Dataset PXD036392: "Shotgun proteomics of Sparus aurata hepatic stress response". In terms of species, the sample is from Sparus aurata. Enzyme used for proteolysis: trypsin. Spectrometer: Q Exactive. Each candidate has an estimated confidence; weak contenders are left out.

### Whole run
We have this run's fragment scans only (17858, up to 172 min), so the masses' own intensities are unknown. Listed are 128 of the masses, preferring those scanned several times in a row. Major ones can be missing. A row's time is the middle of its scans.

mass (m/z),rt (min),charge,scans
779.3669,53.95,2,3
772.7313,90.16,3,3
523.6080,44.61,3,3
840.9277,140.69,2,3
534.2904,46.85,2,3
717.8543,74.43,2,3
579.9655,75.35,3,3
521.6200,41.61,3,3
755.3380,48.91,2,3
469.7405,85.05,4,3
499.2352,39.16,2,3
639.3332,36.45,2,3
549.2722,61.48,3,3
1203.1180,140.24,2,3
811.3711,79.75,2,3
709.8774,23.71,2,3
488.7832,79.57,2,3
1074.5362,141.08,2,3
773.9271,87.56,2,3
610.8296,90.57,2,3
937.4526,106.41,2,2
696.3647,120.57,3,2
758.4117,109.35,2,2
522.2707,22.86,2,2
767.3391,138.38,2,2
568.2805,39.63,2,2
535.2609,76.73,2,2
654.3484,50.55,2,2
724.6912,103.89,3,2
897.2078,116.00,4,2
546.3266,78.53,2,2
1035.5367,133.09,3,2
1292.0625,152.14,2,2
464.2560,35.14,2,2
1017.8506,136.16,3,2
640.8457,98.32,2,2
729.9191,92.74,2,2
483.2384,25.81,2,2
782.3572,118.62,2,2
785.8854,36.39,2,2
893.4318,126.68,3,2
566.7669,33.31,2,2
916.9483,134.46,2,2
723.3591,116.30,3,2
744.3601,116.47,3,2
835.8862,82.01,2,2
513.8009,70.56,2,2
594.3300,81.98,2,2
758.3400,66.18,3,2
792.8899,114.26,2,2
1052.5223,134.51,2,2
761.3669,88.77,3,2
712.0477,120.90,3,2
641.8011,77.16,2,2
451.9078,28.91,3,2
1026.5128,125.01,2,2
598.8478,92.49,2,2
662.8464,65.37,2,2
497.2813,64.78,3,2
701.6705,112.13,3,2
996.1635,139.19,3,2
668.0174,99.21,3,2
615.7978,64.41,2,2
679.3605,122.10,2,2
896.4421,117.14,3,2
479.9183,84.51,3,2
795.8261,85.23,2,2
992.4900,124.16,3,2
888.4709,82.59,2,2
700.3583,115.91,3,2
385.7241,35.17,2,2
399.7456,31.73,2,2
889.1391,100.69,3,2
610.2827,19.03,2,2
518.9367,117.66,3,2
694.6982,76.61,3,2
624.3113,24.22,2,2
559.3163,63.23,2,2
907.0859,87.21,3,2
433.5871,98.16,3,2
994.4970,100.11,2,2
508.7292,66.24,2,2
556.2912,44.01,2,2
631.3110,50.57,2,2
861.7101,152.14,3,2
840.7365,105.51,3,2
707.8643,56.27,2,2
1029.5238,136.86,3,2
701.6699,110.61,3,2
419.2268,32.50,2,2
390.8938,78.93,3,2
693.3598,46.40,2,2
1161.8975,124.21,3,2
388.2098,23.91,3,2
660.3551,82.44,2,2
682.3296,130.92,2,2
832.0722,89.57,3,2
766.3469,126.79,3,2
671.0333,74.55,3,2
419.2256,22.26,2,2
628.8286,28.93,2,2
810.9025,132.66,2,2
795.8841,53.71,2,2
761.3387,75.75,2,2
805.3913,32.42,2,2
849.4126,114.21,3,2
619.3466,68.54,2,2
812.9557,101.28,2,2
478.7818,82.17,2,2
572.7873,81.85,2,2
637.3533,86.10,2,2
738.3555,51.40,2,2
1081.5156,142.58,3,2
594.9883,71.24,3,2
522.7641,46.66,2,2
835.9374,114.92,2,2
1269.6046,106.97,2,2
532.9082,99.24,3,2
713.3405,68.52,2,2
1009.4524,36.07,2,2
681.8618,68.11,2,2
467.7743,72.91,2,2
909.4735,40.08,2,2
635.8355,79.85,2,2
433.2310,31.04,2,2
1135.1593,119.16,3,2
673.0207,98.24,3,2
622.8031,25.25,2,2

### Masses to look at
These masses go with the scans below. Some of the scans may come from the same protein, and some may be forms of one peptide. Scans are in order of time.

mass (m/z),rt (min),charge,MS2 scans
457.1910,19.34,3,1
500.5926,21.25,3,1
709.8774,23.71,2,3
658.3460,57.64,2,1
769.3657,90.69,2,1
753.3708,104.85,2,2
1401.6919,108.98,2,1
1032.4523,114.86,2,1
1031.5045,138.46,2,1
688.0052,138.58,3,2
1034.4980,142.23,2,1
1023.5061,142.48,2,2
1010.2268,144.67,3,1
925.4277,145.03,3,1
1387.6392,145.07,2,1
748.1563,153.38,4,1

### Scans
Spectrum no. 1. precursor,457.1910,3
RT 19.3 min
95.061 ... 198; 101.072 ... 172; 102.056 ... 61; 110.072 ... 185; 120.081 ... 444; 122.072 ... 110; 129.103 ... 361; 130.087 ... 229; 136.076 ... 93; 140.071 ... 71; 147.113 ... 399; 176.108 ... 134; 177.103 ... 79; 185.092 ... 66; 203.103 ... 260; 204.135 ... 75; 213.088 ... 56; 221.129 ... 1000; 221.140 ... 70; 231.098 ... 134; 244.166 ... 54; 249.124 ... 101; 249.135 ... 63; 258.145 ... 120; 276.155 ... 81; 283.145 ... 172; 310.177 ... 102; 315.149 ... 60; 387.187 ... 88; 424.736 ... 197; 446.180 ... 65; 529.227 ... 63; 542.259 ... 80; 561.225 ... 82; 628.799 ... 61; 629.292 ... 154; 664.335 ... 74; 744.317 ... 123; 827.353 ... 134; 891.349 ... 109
Peak assignments:
147.11  y1
276.16  y2
203.10  y3²⁺
542.26  y4
629.29  y5
315.15  y5²⁺
744.32  y6
891.35  y7
446.18  y7²⁺
561.23  y9²⁺
249.12  b2
129.10  y1-H2O
130.09  y1-NH3
258.15  y2-H2O
387.19  y3-H2O
827.35  y7-CH4SO
529.23  y9-CH4SO²⁺
221.13  a2
213.09  internal TE-H2O
231.10  internal TE
102.06  imm E
110.07  imm H
120.08  imm F
Peptide: TFTEM(+15.99)DSHEEK (prob. 99%)
Protein: Coatomer subunit delta (ARCN1, A0A671UKN7)

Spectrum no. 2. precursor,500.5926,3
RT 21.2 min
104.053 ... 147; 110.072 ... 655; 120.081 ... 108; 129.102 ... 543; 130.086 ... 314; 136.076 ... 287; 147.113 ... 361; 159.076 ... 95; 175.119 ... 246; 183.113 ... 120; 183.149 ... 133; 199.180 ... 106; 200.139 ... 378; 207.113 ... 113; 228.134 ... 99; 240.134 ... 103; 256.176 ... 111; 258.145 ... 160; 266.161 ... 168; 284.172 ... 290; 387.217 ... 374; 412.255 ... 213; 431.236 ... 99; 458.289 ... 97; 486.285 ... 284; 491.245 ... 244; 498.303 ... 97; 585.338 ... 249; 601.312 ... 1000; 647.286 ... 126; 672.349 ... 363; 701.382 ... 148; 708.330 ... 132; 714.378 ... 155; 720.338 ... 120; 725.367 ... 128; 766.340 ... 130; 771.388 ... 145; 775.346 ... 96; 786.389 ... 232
Peak assignments:
147.11  y1
284.17  y2
498.30  y4
585.34  y5
714.38  y6
256.18  b2
387.22  b3
486.29  b4
601.31  b5
672.35  b6
786.39  b7
129.10  y1-H2O
130.09  y1-NH3
266.16  y2-H2O
120.08  b2-NH3²⁺
458.29  a4
104.05  imm M
110.07  imm H
Peptide: RVMVDANESTIHK (prob. 99%)
Protein: Glycine amidinotransferase (GATM, A0A671XX23)

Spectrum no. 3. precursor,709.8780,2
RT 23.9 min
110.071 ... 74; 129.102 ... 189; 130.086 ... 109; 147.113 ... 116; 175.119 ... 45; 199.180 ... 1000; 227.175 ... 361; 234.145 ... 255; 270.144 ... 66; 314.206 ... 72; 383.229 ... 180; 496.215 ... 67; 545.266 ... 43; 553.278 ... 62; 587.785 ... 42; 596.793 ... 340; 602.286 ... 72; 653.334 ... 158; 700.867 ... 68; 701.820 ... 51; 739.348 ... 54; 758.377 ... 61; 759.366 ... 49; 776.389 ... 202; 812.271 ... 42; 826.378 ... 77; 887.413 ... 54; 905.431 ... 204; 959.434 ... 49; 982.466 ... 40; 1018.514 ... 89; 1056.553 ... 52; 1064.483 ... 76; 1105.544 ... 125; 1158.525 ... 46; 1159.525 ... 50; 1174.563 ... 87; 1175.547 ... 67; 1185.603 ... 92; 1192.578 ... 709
Peak assignments:
147.11  y1
234.15  y2
776.39  y6
905.43  y7
1018.51  y8
1105.54  y9
553.28  y9²⁺
1192.58  y10
596.79  y10²⁺
653.33  y11²⁺
227.18  b2
314.21  b3
1185.60  b10
129.10  y1-H2O
130.09  y1-NH3
758.38  y6-H2O
759.37  y6-NH3
887.41  y7-H2O
1174.56  y10-H2O
1175.55  y10-NH3
587.79  y10-H2O²⁺
383.23  b4-H2O
199.18  a2
700.87  precursor-H2O²⁺
Peptide: IISSIEQREESK (prob. 99%)
Protein: 14-3-3 protein epsilon (YWHAE, A0A671U3Q7)

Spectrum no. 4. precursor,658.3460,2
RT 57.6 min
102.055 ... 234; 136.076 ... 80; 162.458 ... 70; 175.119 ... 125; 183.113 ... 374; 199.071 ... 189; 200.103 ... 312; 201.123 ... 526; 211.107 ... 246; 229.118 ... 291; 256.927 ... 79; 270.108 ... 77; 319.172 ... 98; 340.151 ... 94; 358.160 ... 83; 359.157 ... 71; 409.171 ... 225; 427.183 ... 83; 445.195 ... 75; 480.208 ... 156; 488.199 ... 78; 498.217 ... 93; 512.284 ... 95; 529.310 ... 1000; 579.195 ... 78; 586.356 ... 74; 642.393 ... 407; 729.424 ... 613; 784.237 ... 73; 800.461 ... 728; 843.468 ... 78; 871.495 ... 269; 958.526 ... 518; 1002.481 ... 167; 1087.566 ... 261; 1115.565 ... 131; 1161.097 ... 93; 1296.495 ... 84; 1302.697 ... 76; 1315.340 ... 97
Peak assignments:
175.12  y1
319.17  y3
529.31  y5
642.39  y6
729.42  y7
800.46  y8
871.50  y9
958.53  y10
1087.57  y11
229.12  b2
358.16  b3
445.20  b4
512.28  y5-NH3
211.11  b2-H2O
340.15  b3-H2O
427.18  b4-H2O
498.22  b5-H2O
102.06  a1
201.12  a2
359.16  internal ESAA
Peptide: EVESAASLPLGSR (prob. 99%)
Protein: 2',3'-cyclic-nucleotide 3'-phosphodiesterase (cnp, A0A671XM69)

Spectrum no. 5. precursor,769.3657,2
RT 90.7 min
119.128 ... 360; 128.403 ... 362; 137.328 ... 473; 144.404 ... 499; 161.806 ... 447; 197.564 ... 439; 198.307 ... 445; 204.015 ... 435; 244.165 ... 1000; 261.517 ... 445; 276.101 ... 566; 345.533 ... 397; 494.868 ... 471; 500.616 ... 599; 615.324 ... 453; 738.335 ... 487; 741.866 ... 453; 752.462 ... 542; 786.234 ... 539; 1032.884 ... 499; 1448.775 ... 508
Peak assignments:
244.17  y2
276.10  b2
Peptide: M(+15.99)QSNSDLEM(+15.99)LIPK (prob. 60%)
Protein: glutathione transferase (gstt1a, A0A671X715), if the peptide is right

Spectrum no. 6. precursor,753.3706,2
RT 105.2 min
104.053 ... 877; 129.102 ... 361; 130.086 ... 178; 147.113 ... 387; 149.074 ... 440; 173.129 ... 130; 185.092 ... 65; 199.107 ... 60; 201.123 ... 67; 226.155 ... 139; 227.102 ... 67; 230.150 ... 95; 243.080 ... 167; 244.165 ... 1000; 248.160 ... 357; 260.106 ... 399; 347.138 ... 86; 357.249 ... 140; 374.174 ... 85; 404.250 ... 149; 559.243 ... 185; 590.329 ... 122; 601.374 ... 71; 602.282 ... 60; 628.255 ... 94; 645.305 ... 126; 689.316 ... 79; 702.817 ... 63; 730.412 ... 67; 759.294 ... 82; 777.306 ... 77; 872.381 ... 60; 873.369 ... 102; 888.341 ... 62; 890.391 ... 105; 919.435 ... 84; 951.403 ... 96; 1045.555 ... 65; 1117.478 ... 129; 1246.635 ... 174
Peak assignments:
147.11  y1
244.17  y2
357.25  y3
601.37  y5
730.41  y6
1045.56  y9
1246.64  y11
260.11  b2
347.14  b3
129.10  y1-H2O
130.09  y1-NH3
226.16  y2-H2O
243.08  b2-NH3
759.29  b7-NH3
888.34  b8-NH3
374.17  internal LEM
104.05  imm M
Peptide: MQSNSDLEMLIPK (prob. 99%)
Protein: glutathione transferase (gstt1a, A0A671X715)

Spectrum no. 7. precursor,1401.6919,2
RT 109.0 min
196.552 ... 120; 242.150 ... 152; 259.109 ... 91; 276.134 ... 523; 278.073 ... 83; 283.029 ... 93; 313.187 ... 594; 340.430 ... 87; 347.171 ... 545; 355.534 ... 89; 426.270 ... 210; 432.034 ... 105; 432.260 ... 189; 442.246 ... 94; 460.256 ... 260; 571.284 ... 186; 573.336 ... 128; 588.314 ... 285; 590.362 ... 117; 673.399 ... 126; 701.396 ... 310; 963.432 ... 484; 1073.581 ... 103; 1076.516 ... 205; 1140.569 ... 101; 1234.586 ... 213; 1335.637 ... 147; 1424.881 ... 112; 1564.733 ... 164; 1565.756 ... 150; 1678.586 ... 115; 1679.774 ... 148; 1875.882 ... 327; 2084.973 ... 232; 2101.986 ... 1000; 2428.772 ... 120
Peak assignments:
963.43  y9
1076.52  y10
1234.59  y12
1335.64  y13
1564.73  y15
1679.77  y16
1875.88  y18
2101.99  y20
276.13  b2
347.17  b3
460.26  b4
588.31  b5
701.40  b6
2084.97  y20-NH3
259.11  b2-NH3
442.25  b4-H2O
571.28  b5-NH3
432.26  a4
673.40  a6
242.15  internal LQ
313.19  internal QAL
426.27  internal ALQI
Peptide: FQALQIPEPVDTQTSAISAQEAESNK (prob. 90%)
Protein: ATP synthase subunit d, mitochondrial (LOC115584057, A0A671TY78)

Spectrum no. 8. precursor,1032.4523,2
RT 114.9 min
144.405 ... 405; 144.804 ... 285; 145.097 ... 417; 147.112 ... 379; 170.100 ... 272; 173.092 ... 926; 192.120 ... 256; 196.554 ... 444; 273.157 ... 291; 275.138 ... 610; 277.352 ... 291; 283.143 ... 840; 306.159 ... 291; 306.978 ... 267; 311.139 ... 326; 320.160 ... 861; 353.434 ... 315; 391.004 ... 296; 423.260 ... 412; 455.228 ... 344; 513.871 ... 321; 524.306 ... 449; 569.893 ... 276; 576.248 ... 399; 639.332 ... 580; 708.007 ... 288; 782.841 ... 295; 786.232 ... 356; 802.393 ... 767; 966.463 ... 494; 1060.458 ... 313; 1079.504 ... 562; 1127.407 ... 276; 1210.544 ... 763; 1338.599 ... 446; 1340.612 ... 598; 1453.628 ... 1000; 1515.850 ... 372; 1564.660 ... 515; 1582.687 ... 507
Peak assignments:
147.11  y1
423.26  y3
524.31  y4
639.33  y5
802.39  y6
1079.50  y8
1210.54  y9
1338.60  y10
1453.63  y11
173.09  b2
320.16  b3
1564.66  y12-NH3
782.84  y12-NH3²⁺
145.10  a2
283.14  internal FY-CO
311.14  internal FY
Peptide: TAFYQDQMNYYDTYIK (prob. 99%)
Protein: IQ motif containing GTPase activating protein 2 (IQGAP2, A0A671TM12)

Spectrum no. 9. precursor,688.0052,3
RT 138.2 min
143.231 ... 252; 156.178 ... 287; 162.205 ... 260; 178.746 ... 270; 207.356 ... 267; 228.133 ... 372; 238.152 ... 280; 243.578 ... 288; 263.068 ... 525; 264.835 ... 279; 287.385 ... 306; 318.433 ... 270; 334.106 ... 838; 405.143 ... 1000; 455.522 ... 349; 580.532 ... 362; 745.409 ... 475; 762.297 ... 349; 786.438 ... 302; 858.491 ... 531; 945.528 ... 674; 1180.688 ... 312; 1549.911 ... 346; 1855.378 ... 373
Peak assignments:
745.41  y6
858.49  y7
945.53  y8
263.07  b2
334.11  b3
405.14  b4
762.30  b7
228.13  internal LN
Peptide: M(+15.99)DAAIEDLNQSLNLLEEK (prob. 90%)
Protein: glutathione transferase (gstt1a, A0A671X715)

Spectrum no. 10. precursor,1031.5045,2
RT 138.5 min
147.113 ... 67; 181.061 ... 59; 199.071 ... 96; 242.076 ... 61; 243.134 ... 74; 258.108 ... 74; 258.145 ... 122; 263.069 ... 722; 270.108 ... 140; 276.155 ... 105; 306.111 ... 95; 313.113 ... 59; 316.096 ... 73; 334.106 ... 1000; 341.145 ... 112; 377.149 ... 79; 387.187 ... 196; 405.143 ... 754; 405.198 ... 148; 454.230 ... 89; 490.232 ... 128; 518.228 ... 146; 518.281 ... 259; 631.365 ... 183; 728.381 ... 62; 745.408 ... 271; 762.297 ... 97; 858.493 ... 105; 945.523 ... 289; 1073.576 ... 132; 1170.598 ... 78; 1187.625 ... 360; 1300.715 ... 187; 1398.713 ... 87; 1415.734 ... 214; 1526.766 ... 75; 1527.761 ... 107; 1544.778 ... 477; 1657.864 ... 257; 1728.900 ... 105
The same neutral mass as scan 9, at another charge and at about the same time. Shared peaks include that scan's b2, b3, b4, b7, y6, y7 and y8.
Peak assignments:
147.11  y1
276.16  y2
405.20  y3
518.28  y4
631.37  y5
745.41  y6
858.49  y7
945.52  y8
1073.58  y9
1187.63  y10
1300.72  y11
1415.73  y12
1544.78  y13
1657.86  y14
1728.90  y15
263.07  b2
334.11  b3
405.14  b4
518.23  b5
762.30  b7
258.15  y2-H2O
387.19  y3-H2O
728.38  y6-NH3
1170.60  y10-NH3
1398.71  y12-NH3
1526.77  y13-H2O
1527.76  y13-NH3
199.07  b2-CH4SO
270.11  b3-CH4SO
316.10  b3-H2O
341.15  b4-CH4SO
454.23  b5-CH4SO
306.11  a3
377.15  a4
490.23  a5
243.13  internal IE
258.11  internal DAA
Peptide: M(+15.99)DAAIEDLNQSLNLLEEK (prob. 99%)
Protein: glutathione transferase (gstt1a, A0A671X715)

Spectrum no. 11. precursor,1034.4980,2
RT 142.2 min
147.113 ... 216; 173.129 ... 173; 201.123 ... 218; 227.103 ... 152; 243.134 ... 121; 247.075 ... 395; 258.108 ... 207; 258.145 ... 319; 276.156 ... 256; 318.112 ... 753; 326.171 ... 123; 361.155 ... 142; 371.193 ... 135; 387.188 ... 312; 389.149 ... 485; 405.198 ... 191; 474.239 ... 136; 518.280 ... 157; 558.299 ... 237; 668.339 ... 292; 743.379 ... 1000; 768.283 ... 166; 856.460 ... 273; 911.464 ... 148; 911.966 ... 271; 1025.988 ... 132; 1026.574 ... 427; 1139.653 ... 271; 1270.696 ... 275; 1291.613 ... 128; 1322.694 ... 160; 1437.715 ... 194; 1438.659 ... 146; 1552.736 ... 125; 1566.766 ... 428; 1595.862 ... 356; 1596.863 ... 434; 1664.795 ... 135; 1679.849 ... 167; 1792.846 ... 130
Relative to scan 10, this peptide measures about 5.99 Da heavier. The peaks in common include scan 10's y1, y2, y3 and y4. Moved by the same mass: scan 10's b7 to 768.28.
Peak assignments:
147.11  y1
276.16  y2
405.20  y3
518.28  y4
1566.77  y13
1679.85  y14
911.46  y16²⁺
247.08  b2
318.11  b3
389.15  b4
768.28  b7
1792.85  b16
258.15  y2-H2O
387.19  y3-H2O
361.16  a4
1025.99  precursor-NH3²⁺
173.13  internal SL-CO
201.12  internal SL
243.13  internal LE
258.11  internal DAA
371.19  internal DAAI
911.97  y16²⁺+i
Peptide: MDAAIEDLNQSLNLLEEK with a sodium ion in place of a proton (+21.982 Da); the site is not settled (prob. 90%)
Protein: glutathione transferase (gstt1a, A0A671X715)

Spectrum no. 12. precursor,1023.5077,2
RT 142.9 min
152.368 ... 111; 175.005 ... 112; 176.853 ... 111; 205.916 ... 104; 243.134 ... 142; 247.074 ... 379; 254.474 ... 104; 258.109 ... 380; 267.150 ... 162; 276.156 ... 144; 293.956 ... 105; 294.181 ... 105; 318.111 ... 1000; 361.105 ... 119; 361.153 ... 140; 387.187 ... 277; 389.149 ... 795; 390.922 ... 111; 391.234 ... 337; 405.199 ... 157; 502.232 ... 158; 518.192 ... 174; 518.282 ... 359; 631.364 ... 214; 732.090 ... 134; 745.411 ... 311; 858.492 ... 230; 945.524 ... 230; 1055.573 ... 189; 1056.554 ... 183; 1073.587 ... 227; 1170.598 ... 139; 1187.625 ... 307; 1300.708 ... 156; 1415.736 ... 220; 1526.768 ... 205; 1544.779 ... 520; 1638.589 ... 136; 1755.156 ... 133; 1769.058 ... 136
Relative to scan 9, the neutral mass is about 15.99 Da lighter. Shared peaks include scan 9's y6, y7 and y8. Shifted by that mass: that scan's b2 to 247.07, b3 to 318.11, b4 to 389.15.
Peak assignments:
276.16  y2
405.20  y3
518.28  y4
631.36  y5
745.41  y6
858.49  y7
945.52  y8
1073.59  y9
1187.63  y10
1300.71  y11
1415.74  y12
1544.78  y13
247.07  b2
318.11  b3
389.15  b4
502.23  b5
387.19  y3-H2O
1055.57  y9-H2O
1056.55  y9-NH3
1170.60  y10-NH3
1526.77  y13-H2O
361.15  a4
243.13  internal IE
258.11  internal DAA
Peptide: MDAAIEDLNQSLNLLEEK (prob. 99%)
Protein: glutathione transferase (gstt1a, A0A671X715)

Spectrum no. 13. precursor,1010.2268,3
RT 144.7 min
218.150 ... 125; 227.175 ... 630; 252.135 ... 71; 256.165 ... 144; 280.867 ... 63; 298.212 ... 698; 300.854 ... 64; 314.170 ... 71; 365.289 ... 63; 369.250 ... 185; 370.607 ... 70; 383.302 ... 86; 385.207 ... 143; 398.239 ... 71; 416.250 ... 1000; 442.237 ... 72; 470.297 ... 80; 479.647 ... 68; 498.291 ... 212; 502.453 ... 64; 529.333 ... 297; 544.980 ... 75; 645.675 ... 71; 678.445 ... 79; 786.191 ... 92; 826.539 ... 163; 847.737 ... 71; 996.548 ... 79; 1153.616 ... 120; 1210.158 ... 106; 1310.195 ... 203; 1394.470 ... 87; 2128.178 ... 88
Peak assignments:
218.15  y2
416.25  y4
529.33  y5
826.54  y8
227.18  b2
298.21  b3
398.24  y4-H2O
256.17  y5-H2O²⁺
369.25  y7-H2O²⁺
314.17  internal IAE
385.21  internal AIAE
Peptide: IIAIAEINEALNSGDHQQTLAALLLPTAK (prob. 60%)
Protein: IQ motif containing GTPase activating protein 2 (IQGAP2, A0A671TM12), if the peptide is right

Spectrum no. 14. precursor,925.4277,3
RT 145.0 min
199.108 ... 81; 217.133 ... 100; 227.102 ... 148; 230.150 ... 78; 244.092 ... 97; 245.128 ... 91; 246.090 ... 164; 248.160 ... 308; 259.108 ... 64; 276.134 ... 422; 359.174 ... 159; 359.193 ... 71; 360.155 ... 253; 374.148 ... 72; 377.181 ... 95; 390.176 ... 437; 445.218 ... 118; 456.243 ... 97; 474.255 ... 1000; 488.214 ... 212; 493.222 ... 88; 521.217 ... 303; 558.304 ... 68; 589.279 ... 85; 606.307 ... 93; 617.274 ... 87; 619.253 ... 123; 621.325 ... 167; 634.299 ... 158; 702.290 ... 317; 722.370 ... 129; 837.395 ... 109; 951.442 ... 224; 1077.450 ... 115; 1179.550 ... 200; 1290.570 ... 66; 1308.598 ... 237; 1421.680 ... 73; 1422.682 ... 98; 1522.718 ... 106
Peak assignments:
248.16  y2
474.26  y4
621.33  y5
722.37  y6
837.40  y7
951.44  y8
1179.55  y10
1308.60  y11
1421.68  y12
1522.72  y13
276.13  b2
390.18  b3
521.22  b4
634.30  b5
230.15  y2-H2O
359.19  y3-H2O
456.24  y4-H2O
259.11  b2-NH3
617.27  b5-NH3
493.22  a4
606.31  a5
199.11  internal PE-CO
217.13  internal PF-CO
227.10  internal PE
244.09  internal DQ
245.13  internal PF
246.09  internal NM
359.17  internal NMI
360.16  internal PFD
374.15  internal QNM
488.21  internal PFDQ
619.25  internal PFDQM
1422.68  y12+i
Peptide: FQNMIPFDQMTIEDLNDTFPETK (prob. 99%)
Protein: ATP synthase subunit d, mitochondrial (LOC115584057, A0A671TY78)

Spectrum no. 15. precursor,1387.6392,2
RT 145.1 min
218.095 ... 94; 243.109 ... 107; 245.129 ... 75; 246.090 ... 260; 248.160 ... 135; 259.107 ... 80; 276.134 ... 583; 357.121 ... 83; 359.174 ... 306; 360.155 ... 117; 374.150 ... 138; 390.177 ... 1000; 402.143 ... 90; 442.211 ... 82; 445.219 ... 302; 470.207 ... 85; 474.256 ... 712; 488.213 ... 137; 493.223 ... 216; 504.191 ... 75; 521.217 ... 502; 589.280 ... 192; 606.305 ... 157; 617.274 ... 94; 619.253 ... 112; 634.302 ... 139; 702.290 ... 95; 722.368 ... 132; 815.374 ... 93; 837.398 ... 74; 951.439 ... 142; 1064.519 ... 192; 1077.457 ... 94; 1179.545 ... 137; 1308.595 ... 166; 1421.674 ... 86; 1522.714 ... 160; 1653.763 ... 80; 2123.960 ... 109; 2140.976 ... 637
Same neutral mass as scan 14, at another charge and at about the same time. The peaks in common include that scan's y4, y6, y7, y8, y10, y11, y12 and y13.
Peak assignments:
248.16  y2
474.26  y4
722.37  y6
837.40  y7
951.44  y8
1064.52  y9
1179.55  y10
1308.60  y11
1421.67  y12
1522.71  y13
1653.76  y14
2140.98  y18
276.13  b2
390.18  b3
521.22  b4
634.30  b5
2123.96  y18-NH3
259.11  b2-NH3
504.19  b4-NH3
617.27  b5-NH3
493.22  a4
606.31  a5
218.10  internal NM-CO
243.11  internal QN
245.13  internal PF
246.09  internal NM
359.17  internal NMI
360.16  internal PFD
374.15  internal QNM
488.21  internal PFDQ
619.25  internal PFDQM
Peptide: FQNMIPFDQMTIEDLNDTFPETK (prob. 99%)
Protein: ATP synthase subunit d, mitochondrial (LOC115584057, A0A671TY78)

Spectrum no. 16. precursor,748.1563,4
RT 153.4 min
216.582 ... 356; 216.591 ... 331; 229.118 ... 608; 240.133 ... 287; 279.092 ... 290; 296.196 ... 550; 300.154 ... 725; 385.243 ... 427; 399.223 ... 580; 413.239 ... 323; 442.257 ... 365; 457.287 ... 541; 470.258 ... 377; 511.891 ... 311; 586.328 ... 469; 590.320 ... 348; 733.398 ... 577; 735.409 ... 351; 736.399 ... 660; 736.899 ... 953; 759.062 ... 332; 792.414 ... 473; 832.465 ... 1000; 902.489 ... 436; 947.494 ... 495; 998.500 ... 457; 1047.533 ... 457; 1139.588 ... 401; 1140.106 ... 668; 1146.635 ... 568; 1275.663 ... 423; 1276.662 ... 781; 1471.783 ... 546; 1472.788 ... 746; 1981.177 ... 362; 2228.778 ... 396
Peak assignments:
457.29  y4
586.33  y5
733.40  y6
832.47  y7
947.49  y8
1275.66  y12
1471.78  y14
736.40  y14²⁺
1047.53  y19²⁺
1139.59  y21²⁺
385.24  b4
1146.64  b11
296.20  b3-H2O
300.15  internal LAD
399.22  internal ADLV
413.24  internal LADL
736.90  y14²⁺+i
1472.79  y14+i
Peptide: ISLADLVAIVEIMQPVGTGLDVFEGRPK, carrying a sodium ion in place of a proton (+21.982 Da) at an undetermined site (prob. 40%)
Protein: glutathione transferase (gstt1a, A0A671X715), if the peptide is right

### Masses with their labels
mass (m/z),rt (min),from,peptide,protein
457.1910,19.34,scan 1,TFTEM(+15.99)DSHEEK,ARCN1
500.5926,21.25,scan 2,RVMVDANESTIHK,GATM
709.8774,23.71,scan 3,IISSIEQREESK,YWHAE
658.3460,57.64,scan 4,EVESAASLPLGSR,cnp
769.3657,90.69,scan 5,M(+15.99)QSNSDLEM(+15.99)LIPK (uncertain),"gstt1a, if the peptide is right"
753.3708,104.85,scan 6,MQSNSDLEMLIPK,gstt1a
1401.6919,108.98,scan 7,FQALQIPEPVDTQTSAISAQEAESNK,"ATP synthase subunit d, mitochondrial (A0A671TY78)"
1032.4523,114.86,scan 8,TAFYQDQMNYYDTYIK,IQGAP2
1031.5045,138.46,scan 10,M(+15.99)DAAIEDLNQSLNLLEEK,gstt1a
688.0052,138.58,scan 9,M(+15.99)DAAIEDLNQSLNLLEEK,gstt1a
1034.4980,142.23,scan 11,"MDAAIEDLNQSLNLLEEK plus a sodium ion in place of a proton (+21.982 Da), site not determined",gstt1a
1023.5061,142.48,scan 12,MDAAIEDLNQSLNLLEEK,gstt1a
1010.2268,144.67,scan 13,IIAIAEINEALNSGDHQQTLAALLLPTAK (uncertain),"IQGAP2, if the peptide is right"
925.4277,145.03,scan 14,FQNMIPFDQMTIEDLNDTFPETK,"ATP synthase subunit d, mitochondrial (A0A671TY78)"
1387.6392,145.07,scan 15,FQNMIPFDQMTIEDLNDTFPETK,"ATP synthase subunit d, mitochondrial (A0A671TY78)"
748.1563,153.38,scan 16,"ISLADLVAIVEIMQPVGTGLDVFEGRPK, carrying a sodium ion in place of a proton (+21.982 Da) at an undetermined site (only a guess)","gstt1a, if the peptide is right"

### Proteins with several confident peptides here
- Scans 6, 9, 10, 11 and 12: 2 peptides of glutathione transferase (gstt1a, A0A671X715). These scans cover residues 173-190 and 264-276 of its 282 residues. Scans 5 and 16 may belong here too.
- Scans 7, 14 and 15: 2 peptides of ATP synthase subunit d, mitochondrial (LOC115584057, A0A671TY78). These scans cover residues 97-122 and 145-167 of its 184 residues.